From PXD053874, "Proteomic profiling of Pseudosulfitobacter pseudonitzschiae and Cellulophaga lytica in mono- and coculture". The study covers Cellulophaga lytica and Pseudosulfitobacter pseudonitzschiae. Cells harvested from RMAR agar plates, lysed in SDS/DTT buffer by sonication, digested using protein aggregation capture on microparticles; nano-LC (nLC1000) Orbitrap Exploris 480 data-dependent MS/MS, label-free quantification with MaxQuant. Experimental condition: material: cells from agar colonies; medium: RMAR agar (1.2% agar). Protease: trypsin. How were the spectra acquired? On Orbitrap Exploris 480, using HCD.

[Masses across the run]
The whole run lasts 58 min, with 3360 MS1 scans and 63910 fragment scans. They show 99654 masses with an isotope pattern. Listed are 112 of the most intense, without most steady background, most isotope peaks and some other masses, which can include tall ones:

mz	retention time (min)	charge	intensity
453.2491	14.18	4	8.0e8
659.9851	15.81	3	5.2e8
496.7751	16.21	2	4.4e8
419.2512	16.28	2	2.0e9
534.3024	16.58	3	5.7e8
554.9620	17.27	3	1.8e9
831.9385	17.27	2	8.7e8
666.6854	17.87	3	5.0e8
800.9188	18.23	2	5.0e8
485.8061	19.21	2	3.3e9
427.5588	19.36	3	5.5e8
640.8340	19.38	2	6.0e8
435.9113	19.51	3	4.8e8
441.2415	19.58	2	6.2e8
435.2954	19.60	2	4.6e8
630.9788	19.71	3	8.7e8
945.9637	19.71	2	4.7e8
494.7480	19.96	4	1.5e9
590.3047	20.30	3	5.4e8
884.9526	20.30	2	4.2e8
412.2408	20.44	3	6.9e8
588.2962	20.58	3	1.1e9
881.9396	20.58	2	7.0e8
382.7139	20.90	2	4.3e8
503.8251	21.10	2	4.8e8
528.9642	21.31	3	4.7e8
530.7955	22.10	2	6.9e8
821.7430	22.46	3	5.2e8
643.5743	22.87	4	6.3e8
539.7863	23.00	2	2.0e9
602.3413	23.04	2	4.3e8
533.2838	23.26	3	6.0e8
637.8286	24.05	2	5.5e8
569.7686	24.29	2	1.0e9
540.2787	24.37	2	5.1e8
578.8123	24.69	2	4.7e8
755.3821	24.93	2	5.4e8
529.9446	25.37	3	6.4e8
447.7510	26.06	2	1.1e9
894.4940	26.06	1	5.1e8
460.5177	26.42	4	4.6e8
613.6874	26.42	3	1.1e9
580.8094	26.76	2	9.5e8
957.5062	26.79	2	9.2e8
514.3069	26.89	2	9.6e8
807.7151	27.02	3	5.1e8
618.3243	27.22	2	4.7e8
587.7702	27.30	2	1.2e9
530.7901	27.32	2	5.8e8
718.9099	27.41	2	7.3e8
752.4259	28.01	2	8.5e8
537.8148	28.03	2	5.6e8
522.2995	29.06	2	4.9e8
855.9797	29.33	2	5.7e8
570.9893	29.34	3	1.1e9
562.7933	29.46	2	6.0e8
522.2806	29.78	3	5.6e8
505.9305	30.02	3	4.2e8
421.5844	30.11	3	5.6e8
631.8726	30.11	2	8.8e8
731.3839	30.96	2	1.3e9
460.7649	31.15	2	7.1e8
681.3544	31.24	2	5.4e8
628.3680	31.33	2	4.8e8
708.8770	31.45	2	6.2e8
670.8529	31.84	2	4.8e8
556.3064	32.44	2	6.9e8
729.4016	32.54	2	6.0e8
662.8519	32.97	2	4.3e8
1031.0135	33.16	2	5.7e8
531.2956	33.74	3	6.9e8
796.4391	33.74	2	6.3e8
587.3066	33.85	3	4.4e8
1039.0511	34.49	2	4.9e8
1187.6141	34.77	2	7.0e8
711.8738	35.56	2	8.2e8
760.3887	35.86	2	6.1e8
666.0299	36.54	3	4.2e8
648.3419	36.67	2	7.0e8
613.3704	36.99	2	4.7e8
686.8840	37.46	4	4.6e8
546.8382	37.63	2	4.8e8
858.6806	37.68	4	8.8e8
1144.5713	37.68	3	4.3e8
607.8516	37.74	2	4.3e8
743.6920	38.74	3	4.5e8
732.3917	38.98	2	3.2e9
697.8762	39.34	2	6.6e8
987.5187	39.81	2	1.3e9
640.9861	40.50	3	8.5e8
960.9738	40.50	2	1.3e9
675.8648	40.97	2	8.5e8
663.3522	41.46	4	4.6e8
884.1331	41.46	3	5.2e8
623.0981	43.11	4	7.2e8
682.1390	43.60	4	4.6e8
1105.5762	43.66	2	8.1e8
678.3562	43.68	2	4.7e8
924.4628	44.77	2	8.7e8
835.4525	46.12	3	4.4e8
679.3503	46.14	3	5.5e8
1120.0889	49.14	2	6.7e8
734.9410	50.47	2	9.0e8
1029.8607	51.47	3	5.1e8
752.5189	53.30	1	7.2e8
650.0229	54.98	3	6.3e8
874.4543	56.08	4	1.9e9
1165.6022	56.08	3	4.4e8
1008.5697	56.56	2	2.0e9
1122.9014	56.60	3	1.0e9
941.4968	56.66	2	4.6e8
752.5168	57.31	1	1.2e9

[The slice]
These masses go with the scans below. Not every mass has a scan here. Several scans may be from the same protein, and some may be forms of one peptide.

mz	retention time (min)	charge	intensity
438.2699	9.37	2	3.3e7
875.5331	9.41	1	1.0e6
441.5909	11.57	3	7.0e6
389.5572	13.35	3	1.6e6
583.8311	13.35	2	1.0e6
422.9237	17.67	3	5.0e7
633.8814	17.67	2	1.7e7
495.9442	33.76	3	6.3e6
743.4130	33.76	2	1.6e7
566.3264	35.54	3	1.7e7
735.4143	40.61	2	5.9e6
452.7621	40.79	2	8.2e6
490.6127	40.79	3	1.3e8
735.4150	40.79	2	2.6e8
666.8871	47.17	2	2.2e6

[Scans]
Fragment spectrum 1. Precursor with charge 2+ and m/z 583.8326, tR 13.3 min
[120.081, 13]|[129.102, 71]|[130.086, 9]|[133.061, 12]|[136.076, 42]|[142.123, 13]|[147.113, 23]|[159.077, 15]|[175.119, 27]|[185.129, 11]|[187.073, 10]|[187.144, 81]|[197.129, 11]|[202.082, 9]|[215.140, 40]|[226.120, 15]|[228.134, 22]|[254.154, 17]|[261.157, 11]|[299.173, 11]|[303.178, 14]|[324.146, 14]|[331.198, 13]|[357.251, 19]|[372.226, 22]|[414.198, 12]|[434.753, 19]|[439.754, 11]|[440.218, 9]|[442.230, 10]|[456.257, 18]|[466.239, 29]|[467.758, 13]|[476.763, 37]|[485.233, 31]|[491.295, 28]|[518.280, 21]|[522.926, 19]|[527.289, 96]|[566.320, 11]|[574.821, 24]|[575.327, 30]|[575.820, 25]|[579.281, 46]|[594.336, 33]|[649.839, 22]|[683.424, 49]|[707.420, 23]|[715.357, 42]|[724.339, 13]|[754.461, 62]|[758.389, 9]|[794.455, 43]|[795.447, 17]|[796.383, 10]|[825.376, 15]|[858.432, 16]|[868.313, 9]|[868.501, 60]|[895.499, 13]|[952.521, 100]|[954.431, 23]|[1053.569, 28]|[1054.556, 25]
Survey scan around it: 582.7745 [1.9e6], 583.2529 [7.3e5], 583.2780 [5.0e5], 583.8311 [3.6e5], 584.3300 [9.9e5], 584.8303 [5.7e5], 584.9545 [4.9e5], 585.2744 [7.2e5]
Annotated peaks:
136.076	immonium Y
159.077	TG internal
175.119	y(1)
187.144	a(2)
197.129	b(2)-18
215.140	b(2)
303.178	y(2)
442.230	b(5)-18
466.239	y(3)
467.758	y(8)-18(2+)
476.763	y(8)(2+)
518.280	y(9)-18(2+)
527.289	y(9)(2+)
574.821	precursor-18(2+)
575.327	precursor-18(2+) 13C
594.336	y(4)
707.420	y(5)
794.455	y(6)
895.499	y(7)
952.521	y(8)
1053.569	y(9)
Ranked matches: {"LTGTSLKYQR": 0.99}

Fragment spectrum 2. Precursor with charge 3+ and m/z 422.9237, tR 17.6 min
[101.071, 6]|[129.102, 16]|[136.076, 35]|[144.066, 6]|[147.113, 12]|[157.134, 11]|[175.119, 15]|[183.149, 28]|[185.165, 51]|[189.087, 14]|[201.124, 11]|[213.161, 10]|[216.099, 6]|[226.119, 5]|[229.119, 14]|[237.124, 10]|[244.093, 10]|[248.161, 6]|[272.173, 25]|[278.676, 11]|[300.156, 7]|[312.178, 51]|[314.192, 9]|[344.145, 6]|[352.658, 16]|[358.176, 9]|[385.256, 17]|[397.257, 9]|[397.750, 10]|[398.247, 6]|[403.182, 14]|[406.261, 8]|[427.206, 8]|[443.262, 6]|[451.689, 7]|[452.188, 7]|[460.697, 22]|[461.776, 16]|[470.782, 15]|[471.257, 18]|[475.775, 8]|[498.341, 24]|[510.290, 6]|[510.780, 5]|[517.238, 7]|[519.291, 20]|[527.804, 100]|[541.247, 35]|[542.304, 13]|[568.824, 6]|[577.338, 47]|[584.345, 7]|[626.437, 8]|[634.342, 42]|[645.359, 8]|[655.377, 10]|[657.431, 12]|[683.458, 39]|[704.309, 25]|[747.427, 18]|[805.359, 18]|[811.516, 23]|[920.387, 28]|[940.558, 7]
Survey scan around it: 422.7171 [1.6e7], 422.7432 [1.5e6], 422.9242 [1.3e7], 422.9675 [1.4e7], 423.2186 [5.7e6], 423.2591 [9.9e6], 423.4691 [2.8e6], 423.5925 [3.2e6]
Annotated peaks:
101.071	immonium Q
175.119	y(1)
185.165	a(2)
213.161	b(2)
216.099	NE-28 internal
244.093	NE internal
272.173	y(2)
314.192	y(8)(3+)
385.256	y(3)
397.750	y(7)-17(2+)
406.261	y(7)(2+)
461.776	y(8)-18(2+)
470.782	y(8)(2+)
498.341	y(4)
519.291	y(9)-17(2+)
527.804	y(9)(2+)
568.824	y(10)-17(2+)
577.338	y(10)(2+)
626.437	y(5)
683.458	y(6)
811.516	y(7)
940.558	y(8)
Ranked matches: {"LVNEQGKLLPR": 0.99}
Probably co-isolated: INKDIAIDTYNDHR (4+, m/z 422.72): y(2) 312.178, y(3) 427.206, b(4) 471.257, y(4) 541.247, b(5) 584.345, b(6) 655.377, y(5) 704.309, y(6) 805.359, y(7) 920.387

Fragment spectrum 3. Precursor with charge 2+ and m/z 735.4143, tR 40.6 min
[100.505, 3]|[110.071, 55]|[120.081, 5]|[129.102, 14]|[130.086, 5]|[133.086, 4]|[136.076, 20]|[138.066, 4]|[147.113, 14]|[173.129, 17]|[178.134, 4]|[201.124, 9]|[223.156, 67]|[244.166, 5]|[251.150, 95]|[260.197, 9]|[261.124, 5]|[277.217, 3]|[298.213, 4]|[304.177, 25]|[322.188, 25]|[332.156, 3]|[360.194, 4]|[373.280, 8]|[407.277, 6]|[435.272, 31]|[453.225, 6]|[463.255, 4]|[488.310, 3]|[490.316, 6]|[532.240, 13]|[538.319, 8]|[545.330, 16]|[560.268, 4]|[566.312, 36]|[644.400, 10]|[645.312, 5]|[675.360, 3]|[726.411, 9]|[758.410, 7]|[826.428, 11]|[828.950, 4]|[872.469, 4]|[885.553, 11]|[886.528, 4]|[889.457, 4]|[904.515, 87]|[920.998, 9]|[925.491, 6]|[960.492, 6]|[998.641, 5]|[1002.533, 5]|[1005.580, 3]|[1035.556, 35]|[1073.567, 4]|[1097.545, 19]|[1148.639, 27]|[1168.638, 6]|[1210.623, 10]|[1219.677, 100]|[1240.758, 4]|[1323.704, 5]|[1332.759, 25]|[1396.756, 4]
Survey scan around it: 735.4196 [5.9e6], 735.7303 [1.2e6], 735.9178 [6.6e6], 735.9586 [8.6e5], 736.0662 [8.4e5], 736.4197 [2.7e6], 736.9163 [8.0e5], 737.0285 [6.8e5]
Annotated peaks:
110.071	immonium H
129.102	y(1)-18
130.086	y(1)-17
136.076	immonium Y
147.113	y(1)
223.156	a(2)
251.150	b(2)
260.197	y(2)
261.124	PY internal
298.213	LAL internal
304.177	b(3)-18
322.188	b(3)
360.194	PYV internal
373.280	y(3)
407.277	a(4)
435.272	b(4)
463.255	b(8)(2+)
488.310	y(4)
532.240	PYVGD internal
538.319	a(5)
545.330	y(5)
566.312	b(5)
644.400	y(6)
726.411	precursor-18(2+)
826.428	b(7)
904.515	y(8)
925.491	b(8)
1035.556	y(9)
1097.545	b(10)
1148.639	y(10)
1210.623	b(11)
1219.677	y(11)
1323.704	b(12)
1332.759	y(12)
Ranked matches: {"HLALMPYVGDLLK": 0.99}

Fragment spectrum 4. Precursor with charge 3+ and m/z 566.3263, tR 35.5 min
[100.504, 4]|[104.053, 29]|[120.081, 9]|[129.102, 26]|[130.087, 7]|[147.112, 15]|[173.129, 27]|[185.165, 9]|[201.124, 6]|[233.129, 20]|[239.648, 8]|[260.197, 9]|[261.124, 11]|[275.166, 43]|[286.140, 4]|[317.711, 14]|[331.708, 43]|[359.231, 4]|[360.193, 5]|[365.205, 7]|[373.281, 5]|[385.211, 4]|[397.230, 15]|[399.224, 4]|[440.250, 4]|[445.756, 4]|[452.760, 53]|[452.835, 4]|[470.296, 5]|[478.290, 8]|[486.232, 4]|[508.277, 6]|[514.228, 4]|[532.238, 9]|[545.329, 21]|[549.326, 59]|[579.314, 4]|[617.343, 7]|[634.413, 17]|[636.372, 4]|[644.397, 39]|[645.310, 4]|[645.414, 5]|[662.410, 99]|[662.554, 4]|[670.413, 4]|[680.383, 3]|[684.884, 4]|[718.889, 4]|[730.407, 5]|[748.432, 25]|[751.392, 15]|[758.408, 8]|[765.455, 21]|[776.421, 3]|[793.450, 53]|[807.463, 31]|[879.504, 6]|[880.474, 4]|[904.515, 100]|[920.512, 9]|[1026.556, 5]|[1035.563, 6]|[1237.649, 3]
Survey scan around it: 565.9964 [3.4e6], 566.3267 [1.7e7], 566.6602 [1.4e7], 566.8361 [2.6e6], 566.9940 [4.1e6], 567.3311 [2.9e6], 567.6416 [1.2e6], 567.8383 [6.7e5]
Relative to scan 3, this peptide measures about 227.14 Da heavier. Recurring here: that scan's y(1), y(2), y(3), y(5), y(6), y(8) and y(9). Shifted by that mass: that scan's b(2) to 478.290 (b(4) here), b(3) to 549.326 (b(5) here), b(4) to 662.410 (b(6) here), b(5) to 793.450 (b(7) here).
Annotated peaks:
104.053	immonium M
129.102	y(1)-18
130.087	y(1)-17
147.112	y(1)
233.129	PY-28 internal
239.648	b(4)(2+)
260.197	y(2)
261.124	PY internal
275.166	b(5)(2+)
286.140	GDL internal
331.708	b(6)(2+)
360.193	PYV internal
365.205	b(3)
373.281	y(3)
385.211	VGDL internal
397.230	b(7)(2+)
399.224	GDLL internal
445.756	b(8)(2+)
452.760	y(8)(2+)
470.296	y(4)-18
478.290	b(4)
532.238	PYVGD internal
545.329	y(5)
549.326	b(5)
634.413	a(6)
644.397	y(6)
662.410	b(6)
765.455	a(7)
776.421	b(7)-17
793.450	b(7)
807.463	y(7)
904.515	y(8)
1035.563	y(9)
Ranked matches: {"ARHLALMPYVGDLLK": 0.99}

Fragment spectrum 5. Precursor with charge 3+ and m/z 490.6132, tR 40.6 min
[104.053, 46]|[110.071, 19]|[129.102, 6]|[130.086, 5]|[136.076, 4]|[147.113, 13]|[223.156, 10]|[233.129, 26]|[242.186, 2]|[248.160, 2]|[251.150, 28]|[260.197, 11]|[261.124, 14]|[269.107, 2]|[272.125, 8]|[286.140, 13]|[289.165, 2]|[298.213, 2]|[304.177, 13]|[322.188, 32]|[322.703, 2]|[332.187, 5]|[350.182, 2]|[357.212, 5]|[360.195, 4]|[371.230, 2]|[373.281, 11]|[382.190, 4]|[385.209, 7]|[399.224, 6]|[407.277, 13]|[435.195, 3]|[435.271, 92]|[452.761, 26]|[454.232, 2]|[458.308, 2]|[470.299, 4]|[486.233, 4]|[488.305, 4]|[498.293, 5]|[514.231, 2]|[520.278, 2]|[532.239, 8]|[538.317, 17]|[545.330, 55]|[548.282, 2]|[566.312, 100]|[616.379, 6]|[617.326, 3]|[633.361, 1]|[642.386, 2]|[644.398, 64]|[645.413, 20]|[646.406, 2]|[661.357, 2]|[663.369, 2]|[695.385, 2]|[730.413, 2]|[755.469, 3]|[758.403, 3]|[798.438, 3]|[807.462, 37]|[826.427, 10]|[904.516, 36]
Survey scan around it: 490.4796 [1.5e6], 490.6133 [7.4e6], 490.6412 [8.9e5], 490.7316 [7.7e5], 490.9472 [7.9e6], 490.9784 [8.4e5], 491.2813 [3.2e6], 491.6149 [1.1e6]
Same neutral mass as scan 3, at another charge and at about the same time. Recurring here: scan 3's b(7), y(1), y(2), y(3), y(4), y(5), y(6) and y(8).
Annotated peaks:
104.053	immonium M
110.071	immonium H
129.102	y(1)-18
130.086	y(1)-17
136.076	immonium Y
147.113	y(1)
223.156	a(2)
233.129	PY-28 internal
242.186	y(2)-18
251.150	b(2)
260.197	y(2)
261.124	PY internal
272.125	VGD internal
286.140	GDL internal
298.213	LAL internal
304.177	b(3)-18
322.188	b(3)
322.703	y(6)(2+)
332.187	b(6)(2+)
360.195	PYV internal
373.281	y(3)
385.209	VGDL internal
399.224	GDLL internal
407.277	a(4)
435.271	b(4)
452.761	y(8)(2+)
470.299	y(4)-18
488.305	y(4)
532.239	PYVGD internal
538.317	a(5)
545.330	y(5)
566.312	b(5)
644.398	y(6)
663.369	b(6)
798.438	a(7)
807.462	y(7)
826.427	b(7)
904.516	y(8)
Ranked matches: {"HLALMPYVGDLLK": 0.99}
Probably co-isolated: TKELLGLVASAVLR (3+, m/z 490.64): y(4) 458.308, y(6) 616.379, b(6) 642.386, b(7) 755.469

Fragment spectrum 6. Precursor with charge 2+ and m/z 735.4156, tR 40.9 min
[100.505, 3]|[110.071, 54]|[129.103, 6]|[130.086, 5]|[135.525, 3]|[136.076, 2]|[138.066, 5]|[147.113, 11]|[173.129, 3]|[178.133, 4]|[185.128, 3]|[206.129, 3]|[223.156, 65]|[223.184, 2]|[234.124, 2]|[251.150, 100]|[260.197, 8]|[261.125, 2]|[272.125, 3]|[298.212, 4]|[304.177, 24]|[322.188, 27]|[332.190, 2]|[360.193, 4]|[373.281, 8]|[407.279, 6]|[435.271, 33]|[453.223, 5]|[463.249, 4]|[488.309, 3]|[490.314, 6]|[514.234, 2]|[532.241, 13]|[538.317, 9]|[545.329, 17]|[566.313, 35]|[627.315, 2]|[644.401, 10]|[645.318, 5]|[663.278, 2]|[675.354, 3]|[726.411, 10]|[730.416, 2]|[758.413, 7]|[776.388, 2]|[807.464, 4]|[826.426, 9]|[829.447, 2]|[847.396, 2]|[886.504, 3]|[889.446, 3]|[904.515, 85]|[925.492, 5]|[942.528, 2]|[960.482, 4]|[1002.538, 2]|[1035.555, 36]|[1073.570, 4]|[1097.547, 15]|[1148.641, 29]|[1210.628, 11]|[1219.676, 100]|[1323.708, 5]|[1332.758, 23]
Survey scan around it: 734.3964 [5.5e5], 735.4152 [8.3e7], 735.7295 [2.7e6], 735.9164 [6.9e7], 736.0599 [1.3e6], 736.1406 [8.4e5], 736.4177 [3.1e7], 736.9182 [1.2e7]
The same neutral mass as scan 5, at another charge and at about the same time. The peaks in common include that scan's y(1), y(2), y(3), y(4), y(5), y(6), y(7) and y(8).
Annotated peaks:
110.071	immonium H
129.103	y(1)-18
130.086	y(1)-17
136.076	immonium Y
147.113	y(1)
185.128	LA internal
223.156	a(2)
251.150	b(2)
260.197	y(2)
261.125	PY internal
272.125	VGD internal
298.212	LAL internal
304.177	b(3)-18
322.188	b(3)
332.190	b(6)(2+)
360.193	PYV internal
373.281	y(3)
407.279	a(4)
435.271	b(4)
463.249	b(8)(2+)
488.309	y(4)
532.241	PYVGD internal
538.317	a(5)
545.329	y(5)
566.313	b(5)
644.401	y(6)
726.411	precursor-18(2+)
807.464	y(7)
826.426	b(7)
886.504	y(8)-18
904.515	y(8)
925.492	b(8)
1035.555	y(9)
1097.547	b(10)
1148.641	y(10)
1210.628	b(11)
1219.676	y(11)
1323.708	b(12)
1332.758	y(12)
Ranked matches: {"HLALMPYVGDLLK": 0.99}

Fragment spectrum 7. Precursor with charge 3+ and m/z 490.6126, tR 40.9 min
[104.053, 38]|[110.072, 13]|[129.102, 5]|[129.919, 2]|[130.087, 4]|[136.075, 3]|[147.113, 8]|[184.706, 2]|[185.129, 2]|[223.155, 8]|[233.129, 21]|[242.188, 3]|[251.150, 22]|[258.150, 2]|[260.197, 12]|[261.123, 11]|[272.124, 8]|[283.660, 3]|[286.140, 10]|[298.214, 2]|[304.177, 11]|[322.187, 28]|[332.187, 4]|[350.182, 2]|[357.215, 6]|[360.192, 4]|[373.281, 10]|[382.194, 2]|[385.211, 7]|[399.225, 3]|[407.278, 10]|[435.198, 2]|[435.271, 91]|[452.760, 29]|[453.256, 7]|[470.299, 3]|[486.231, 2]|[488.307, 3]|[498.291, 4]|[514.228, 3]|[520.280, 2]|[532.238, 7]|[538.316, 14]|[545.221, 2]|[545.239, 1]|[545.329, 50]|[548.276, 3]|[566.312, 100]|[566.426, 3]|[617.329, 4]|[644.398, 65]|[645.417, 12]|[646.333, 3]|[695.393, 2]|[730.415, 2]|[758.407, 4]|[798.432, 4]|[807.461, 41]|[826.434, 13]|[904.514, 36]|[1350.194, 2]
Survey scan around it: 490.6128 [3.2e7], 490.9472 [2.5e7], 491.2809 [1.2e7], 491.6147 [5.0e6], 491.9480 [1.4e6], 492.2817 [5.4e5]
Same neutral mass as scan 6, in a different charge state and at about the same time. Shared peaks include that scan's y(1), y(2), y(3), y(4), y(5), y(6), y(7) and y(8).
Annotated peaks:
104.053	immonium M
110.072	immonium H
129.102	y(1)-18
130.087	y(1)-17
136.075	immonium Y
147.113	y(1)
185.129	LA internal
223.155	a(2)
233.129	PY-28 internal
242.188	y(2)-18
251.150	b(2)
260.197	y(2)
261.123	PY internal
272.124	VGD internal
283.660	b(5)(2+)
286.140	GDL internal
298.214	LAL internal
304.177	b(3)-18
322.187	b(3)
332.187	b(6)(2+)
360.192	PYV internal
373.281	y(3)
385.211	VGDL internal
399.225	GDLL internal
407.278	a(4)
435.271	b(4)
452.760	y(8)(2+)
470.299	y(4)-18
488.307	y(4)
532.238	PYVGD internal
538.316	a(5)
545.329	y(5)
566.312	b(5)
644.398	y(6)
798.432	a(7)
807.461	y(7)
826.434	b(7)
904.514	y(8)
Ranked matches: {"HLALMPYVGDLLK": 0.99}

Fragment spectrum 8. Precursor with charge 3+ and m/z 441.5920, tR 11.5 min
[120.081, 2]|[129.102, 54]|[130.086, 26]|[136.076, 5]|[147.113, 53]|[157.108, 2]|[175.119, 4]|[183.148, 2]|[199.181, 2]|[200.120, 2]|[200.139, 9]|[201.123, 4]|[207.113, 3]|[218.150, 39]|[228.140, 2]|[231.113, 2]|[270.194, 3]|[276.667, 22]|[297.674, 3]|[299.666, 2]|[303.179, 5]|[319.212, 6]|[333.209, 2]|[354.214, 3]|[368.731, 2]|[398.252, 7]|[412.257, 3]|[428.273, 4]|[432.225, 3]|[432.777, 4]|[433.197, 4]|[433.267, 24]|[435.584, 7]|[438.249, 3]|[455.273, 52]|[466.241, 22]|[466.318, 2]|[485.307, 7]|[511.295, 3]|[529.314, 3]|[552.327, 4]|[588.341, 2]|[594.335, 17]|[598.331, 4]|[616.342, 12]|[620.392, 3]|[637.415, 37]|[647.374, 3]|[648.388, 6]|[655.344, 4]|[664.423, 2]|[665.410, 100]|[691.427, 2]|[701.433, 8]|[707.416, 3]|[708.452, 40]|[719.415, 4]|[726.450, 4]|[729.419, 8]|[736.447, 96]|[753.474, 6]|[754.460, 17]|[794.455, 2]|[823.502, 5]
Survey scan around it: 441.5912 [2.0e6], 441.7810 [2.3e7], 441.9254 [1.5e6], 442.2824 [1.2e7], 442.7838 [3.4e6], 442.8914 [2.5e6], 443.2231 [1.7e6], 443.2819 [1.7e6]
Compared with scan 1, the neutral mass is about 156.10 Da heavier. Shared peaks include that scan's y(1), y(2), y(3), y(4), y(5) and y(6).
Annotated peaks:
136.076	immonium Y
157.108	y(1)-18
175.119	y(1)
270.194	b(2)
297.674	y(4)(2+)
299.666	b(6)-18(2+)
303.179	y(2)
354.214	y(5)(2+)
435.584	precursor-18(3+)
466.241	y(3)
511.295	b(5)-18
529.314	b(5)
594.335	y(4)
598.331	b(6)-18
616.342	b(6)
701.433	a(7)
707.416	y(5)
729.419	b(7)
794.455	y(6)
Ranked matches: {"RLTGTSLKYQR": 0.90}
Probably co-isolated: RLQGPLAK (2+, m/z 441.78): y(1) 147.113, y(2) 218.150, b(3) 398.252, b(4) 455.273, y(5) 485.307, b(5) 552.327, b(6) 665.410, y(7) 726.450, b(7) 736.447

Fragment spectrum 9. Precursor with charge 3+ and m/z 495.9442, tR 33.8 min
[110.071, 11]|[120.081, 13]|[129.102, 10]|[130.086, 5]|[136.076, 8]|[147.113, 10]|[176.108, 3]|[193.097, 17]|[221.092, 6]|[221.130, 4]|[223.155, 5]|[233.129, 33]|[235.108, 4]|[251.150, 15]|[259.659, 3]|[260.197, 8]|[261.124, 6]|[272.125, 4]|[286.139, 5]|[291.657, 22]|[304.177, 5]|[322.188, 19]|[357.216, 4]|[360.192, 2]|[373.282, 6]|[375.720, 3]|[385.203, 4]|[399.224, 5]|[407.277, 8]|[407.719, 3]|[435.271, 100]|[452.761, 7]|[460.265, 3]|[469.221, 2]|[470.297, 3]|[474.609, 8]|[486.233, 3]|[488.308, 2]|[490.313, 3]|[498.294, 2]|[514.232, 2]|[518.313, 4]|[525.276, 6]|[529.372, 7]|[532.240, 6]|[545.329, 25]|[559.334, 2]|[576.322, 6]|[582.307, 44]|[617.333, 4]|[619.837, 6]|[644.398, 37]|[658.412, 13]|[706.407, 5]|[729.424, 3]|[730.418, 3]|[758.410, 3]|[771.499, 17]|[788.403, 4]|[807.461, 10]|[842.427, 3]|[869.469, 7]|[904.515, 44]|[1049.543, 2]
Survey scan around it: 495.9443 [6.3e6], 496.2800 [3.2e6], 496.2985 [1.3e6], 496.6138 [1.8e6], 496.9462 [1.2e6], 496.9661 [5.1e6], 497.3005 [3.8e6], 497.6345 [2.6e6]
Relative to scan 5, the neutral mass is about 15.99 Da heavier. Shared peaks include that scan's y(2), y(3), y(4), y(5), y(6), y(7), y(8) and y(8)(2+). Shifted by that mass: that scan's b(5) to 582.307, b(7) to 842.427.
Annotated peaks:
110.071	immonium H
129.102	y(1)-18
130.086	y(1)-17
136.076	immonium Y
147.113	y(1)
223.155	a(2)
233.129	PY-28 internal
251.150	b(2)
260.197	y(2)
261.124	PY internal
272.125	VGD internal
286.139	GDL internal
291.657	b(5)(2+)
304.177	b(3)-18
322.188	b(3)
360.192	PYV internal
373.282	y(3)
399.224	GDLL internal
407.277	a(4)
435.271	b(4)
452.761	y(8)(2+)
470.297	y(4)-18
474.609	precursor-64(3+)
488.308	y(4)
532.240	PYVGD internal
545.329	y(5)
582.307	b(5)
644.398	y(6)
807.461	y(7)
842.427	b(7)
904.515	y(8)
1049.543	b(10)-64
Ranked matches: {"HLALM(+15.99)PYVGDLLK": 0.99}

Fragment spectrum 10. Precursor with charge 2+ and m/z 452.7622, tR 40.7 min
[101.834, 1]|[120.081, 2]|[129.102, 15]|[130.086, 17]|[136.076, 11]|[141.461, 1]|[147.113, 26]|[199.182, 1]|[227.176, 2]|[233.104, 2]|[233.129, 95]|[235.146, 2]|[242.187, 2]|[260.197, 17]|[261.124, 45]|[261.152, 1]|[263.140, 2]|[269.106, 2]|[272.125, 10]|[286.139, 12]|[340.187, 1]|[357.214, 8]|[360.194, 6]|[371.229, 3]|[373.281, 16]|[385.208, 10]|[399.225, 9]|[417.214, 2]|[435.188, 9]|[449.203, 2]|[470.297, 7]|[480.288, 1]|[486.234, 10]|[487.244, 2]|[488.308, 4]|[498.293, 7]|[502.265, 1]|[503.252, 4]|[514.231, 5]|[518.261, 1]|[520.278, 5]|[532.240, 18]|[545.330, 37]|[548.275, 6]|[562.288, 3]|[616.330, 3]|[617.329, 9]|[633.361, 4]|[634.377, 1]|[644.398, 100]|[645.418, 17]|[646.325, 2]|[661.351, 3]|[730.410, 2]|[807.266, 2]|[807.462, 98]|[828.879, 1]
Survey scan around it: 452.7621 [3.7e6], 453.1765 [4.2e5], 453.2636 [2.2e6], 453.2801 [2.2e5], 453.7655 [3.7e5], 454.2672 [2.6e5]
Against scan 3, the neutral mass is about 565.30 Da lighter. The peaks in common include scan 3's y(1), y(2), y(3), y(4), y(5) and y(6). Moved by the same mass: scan 3's b(7) to 261.124 (b(2) here), b(8) to 360.194 (b(3) here), b(10) to 532.240 (b(5) here).
Annotated peaks:
129.102	y(1)-18
130.086	y(1)-17
136.076	immonium Y
147.113	y(1)
199.182	LL-28 internal
227.176	LL internal
233.129	a(2)
235.146	YV-28 internal
242.187	y(2)-18
260.197	y(2)
261.124	b(2)
263.140	YV internal
272.125	VGD internal
286.139	GDL internal
360.194	b(3)
373.281	y(3)
385.208	VGDL internal
399.225	GDLL internal
417.214	b(4)
435.188	YVGD internal
470.297	y(4)-18
488.308	y(4)
514.231	b(5)-18
532.240	b(5)
545.330	y(5)
644.398	y(6)
807.462	y(7)
Ranked matches: {"PYVGDLLK": 0.99}

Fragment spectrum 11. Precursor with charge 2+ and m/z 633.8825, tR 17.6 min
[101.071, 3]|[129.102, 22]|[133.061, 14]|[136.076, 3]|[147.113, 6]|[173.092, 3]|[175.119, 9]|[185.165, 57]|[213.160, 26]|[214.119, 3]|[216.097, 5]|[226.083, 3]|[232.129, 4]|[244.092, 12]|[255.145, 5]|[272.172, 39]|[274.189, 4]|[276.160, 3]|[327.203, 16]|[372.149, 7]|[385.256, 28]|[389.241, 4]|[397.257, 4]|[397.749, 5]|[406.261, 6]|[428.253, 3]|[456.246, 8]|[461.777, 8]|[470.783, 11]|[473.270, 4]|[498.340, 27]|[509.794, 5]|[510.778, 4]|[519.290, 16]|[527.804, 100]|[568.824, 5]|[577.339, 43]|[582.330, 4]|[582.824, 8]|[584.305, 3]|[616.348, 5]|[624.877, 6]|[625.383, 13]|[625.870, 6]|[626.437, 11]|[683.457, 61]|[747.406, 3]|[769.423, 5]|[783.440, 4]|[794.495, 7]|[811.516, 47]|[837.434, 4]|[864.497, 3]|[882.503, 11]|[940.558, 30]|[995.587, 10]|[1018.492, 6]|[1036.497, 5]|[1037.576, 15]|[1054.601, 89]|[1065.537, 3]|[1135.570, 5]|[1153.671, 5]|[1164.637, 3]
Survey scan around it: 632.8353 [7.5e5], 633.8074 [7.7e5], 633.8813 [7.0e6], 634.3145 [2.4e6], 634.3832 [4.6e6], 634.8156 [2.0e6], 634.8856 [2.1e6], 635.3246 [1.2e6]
The same neutral mass as scan 2, at another charge and at about the same time. Shared peaks include scan 2's y(5), y(6), y(7), y(7)(2+), y(8), y(8)(2+), y(9)(2+) and y(10)(2+).
Annotated peaks:
101.071	immonium Q
175.119	y(1)
185.165	a(2)
213.160	b(2)
214.119	VN internal
216.097	NE-28 internal
226.083	NE-18 internal
244.092	NE internal
255.145	y(2)-17
272.172	y(2)
327.203	b(3)
372.149	NEQ internal
385.256	y(3)
397.749	y(7)-17(2+)
406.261	y(7)(2+)
428.253	a(4)
456.246	b(4)
461.777	y(8)-18(2+)
470.783	y(8)(2+)
498.340	y(4)
519.290	y(9)-17(2+)
527.804	y(9)(2+)
568.824	y(10)-17(2+)
577.339	y(10)(2+)
584.305	b(5)
624.877	precursor-18(2+)
626.437	y(5)
683.457	y(6)
769.423	b(7)
794.495	y(7)-17
811.516	y(7)
864.497	b(8)-18
882.503	b(8)
940.558	y(8)
995.587	b(9)
1037.576	y(9)-17
1054.601	y(9)
1153.671	y(10)
Ranked matches: {"LVNEQGKLLPR": 0.99}

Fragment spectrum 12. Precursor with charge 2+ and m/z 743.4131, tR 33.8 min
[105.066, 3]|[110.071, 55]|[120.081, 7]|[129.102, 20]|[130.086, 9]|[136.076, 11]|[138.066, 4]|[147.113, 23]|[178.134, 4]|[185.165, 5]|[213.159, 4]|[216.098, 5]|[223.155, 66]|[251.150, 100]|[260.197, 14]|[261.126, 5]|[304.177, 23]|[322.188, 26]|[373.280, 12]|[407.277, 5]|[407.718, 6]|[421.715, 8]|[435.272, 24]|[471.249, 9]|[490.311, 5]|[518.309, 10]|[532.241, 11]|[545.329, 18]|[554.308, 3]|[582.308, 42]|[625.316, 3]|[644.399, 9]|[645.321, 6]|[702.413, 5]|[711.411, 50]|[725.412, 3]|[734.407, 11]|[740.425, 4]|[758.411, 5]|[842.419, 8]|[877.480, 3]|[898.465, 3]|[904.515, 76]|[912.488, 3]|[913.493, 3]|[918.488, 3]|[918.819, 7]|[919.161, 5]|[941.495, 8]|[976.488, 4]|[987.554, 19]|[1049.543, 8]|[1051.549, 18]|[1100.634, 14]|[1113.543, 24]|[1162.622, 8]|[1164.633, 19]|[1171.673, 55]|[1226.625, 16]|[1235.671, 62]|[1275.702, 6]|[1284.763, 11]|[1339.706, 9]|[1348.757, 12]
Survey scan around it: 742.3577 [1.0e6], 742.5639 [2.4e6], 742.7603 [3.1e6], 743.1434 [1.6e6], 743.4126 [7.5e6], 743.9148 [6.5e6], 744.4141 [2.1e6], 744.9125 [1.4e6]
Same neutral mass as scan 9, in a different charge state and at about the same time. Recurring here: scan 9's b(5), b(7), y(1), y(2), y(3), y(5), y(6) and y(8).
Annotated peaks:
110.071	immonium H
129.102	y(1)-18
130.086	y(1)-17
136.076	immonium Y
147.113	y(1)
223.155	a(2)
251.150	b(2)
260.197	y(2)
261.126	LM(+15.99) internal
304.177	b(3)-18
322.188	b(3)
373.280	y(3)
407.277	a(4)
421.715	b(7)(2+)
435.272	b(4)
471.249	b(8)(2+)
518.309	b(5)-64
532.241	PYVGD internal
545.329	y(5)
554.308	a(5)
582.308	b(5)
644.399	y(6)
645.321	PYVGDL internal
711.411	precursor-64(2+)
734.407	precursor-18(2+)
842.419	b(7)
904.515	y(8)
913.493	a(8)
941.495	b(8)
987.554	y(9)-64
1049.543	b(10)-64
1051.549	y(9)
1100.634	y(10)-64
1113.543	b(10)
1162.622	b(11)-64
1164.633	y(10)
1171.673	y(11)-64
1226.625	b(11)
1235.671	y(11)
1275.702	b(12)-64
1284.763	y(12)-64
1339.706	b(12)
1348.757	y(12)
Ranked matches: {"HLALM(+15.99)PYVGDLLK": 0.99}

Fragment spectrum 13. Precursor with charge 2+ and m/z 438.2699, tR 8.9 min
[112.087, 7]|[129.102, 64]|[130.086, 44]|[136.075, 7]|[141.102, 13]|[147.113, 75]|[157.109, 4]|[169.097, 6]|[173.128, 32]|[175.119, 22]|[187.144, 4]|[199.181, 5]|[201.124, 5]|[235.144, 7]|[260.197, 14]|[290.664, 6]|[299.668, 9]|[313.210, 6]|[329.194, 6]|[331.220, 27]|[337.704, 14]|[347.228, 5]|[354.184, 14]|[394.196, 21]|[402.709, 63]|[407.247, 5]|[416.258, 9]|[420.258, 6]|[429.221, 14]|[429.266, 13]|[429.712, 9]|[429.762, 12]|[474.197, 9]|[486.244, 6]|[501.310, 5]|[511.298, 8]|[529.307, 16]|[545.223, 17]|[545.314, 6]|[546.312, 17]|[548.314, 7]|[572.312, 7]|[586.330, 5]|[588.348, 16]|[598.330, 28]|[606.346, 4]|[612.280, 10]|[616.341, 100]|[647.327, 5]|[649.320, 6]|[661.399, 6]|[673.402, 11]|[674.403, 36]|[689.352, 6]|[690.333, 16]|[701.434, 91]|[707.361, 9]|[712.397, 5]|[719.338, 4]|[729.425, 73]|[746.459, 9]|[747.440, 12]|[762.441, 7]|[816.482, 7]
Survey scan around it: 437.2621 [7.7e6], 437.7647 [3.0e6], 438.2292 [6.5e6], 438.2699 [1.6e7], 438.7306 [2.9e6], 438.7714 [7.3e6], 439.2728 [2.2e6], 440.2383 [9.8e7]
Compared with scan 8, the neutral mass is about 447.23 Da lighter. The peaks in common include scan 8's b(5), b(6) and b(7). Shifted by that mass: that scan's y(6) to 347.228 (y(3) here).
Annotated peaks:
112.087	immonium R-17
129.102	y(1)-18
130.086	y(1)-17
147.113	y(1)
260.197	y(2)
299.668	b(6)-18(2+)
347.228	y(3)
429.266	precursor-18(2+)
501.310	a(5)
511.298	b(5)-18
529.307	b(5)
588.348	a(6)
598.330	b(6)-18
606.346	y(6)
616.341	b(6)
701.434	a(7)
712.397	b(7)-17
729.425	b(7)
Ranked matches: {"RLTGTSLK": 0.99}

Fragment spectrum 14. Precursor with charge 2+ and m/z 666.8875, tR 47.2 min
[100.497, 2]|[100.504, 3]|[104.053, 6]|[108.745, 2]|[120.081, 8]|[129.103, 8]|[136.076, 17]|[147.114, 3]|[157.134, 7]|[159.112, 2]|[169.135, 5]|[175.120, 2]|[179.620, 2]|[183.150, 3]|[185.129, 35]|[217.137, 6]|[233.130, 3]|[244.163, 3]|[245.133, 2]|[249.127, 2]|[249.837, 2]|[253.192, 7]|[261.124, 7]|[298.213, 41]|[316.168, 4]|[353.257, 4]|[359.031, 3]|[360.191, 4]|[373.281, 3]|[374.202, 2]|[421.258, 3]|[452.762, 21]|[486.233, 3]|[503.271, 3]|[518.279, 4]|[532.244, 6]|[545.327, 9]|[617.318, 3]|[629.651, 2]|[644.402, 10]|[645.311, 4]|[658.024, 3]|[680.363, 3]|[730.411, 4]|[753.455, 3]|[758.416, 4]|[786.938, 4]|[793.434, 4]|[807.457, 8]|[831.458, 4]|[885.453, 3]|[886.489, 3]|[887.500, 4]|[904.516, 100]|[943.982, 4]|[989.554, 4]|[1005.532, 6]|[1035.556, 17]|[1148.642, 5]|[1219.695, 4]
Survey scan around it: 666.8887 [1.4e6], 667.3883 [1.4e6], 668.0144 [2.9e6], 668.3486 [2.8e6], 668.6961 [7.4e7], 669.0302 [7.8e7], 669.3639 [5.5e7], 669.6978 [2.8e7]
Compared with scan 3, the neutral mass is about 137.05 Da lighter. Recurring here: scan 3's y(1), y(3), y(5), y(6), y(8), y(9) and y(10). Shifted by that mass: that scan's b(3) to 185.129 (b(2) here), b(4) to 298.213 (b(3) here).
Annotated peaks:
104.053	immonium M
129.103	y(1)-18
136.076	immonium Y
147.114	y(1)
157.134	a(2)
185.129	b(2)
217.137	LM-28 internal
233.130	PY-28 internal
245.133	LM internal
261.124	PY internal
298.213	b(3)
316.168	ALM internal
360.191	PYV internal
373.281	y(3)
452.762	y(8)(2+)
518.279	y(9)(2+)
532.244	PYVGD internal
545.327	y(5)
644.402	y(6)
807.457	y(7)
887.500	y(8)-17
904.516	y(8)
1035.556	y(9)
1148.642	y(10)
Ranked matches: {"LALMPYVGDLLK": 0.99}

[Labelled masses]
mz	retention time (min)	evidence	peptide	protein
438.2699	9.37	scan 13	RLTGTSLK	rpsR
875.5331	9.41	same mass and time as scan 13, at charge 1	RLTGTSLK	rpsR
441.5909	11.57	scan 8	RLTGTSLKYQR	rpsR
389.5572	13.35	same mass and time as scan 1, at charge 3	LTGTSLKYQR	rpsR
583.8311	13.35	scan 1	LTGTSLKYQR	rpsR
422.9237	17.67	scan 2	LVNEQGKLLPR	rpsR
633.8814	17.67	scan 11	LVNEQGKLLPR	rpsR
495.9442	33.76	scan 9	HLALM(+15.99)PYVGDLLK	rpsR
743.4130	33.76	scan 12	HLALM(+15.99)PYVGDLLK	rpsR
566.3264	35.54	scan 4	ARHLALMPYVGDLLK	rpsR
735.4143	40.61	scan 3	HLALMPYVGDLLK	rpsR
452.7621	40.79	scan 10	PYVGDLLK	rpsR
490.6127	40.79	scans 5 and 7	HLALMPYVGDLLK	rpsR
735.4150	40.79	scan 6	HLALMPYVGDLLK	rpsR
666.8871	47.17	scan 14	LALMPYVGDLLK	rpsR

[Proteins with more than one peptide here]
- Scans 1, 2, 3, 4, 5, 6, 7, 8, 9, 10, 11, 12, 13 and 14: 8 peptides of Small ribosomal subunit protein bS18 (rpsR, F0RHN6). These scans cover residues 54-75 and 84-98 of its 98 residues.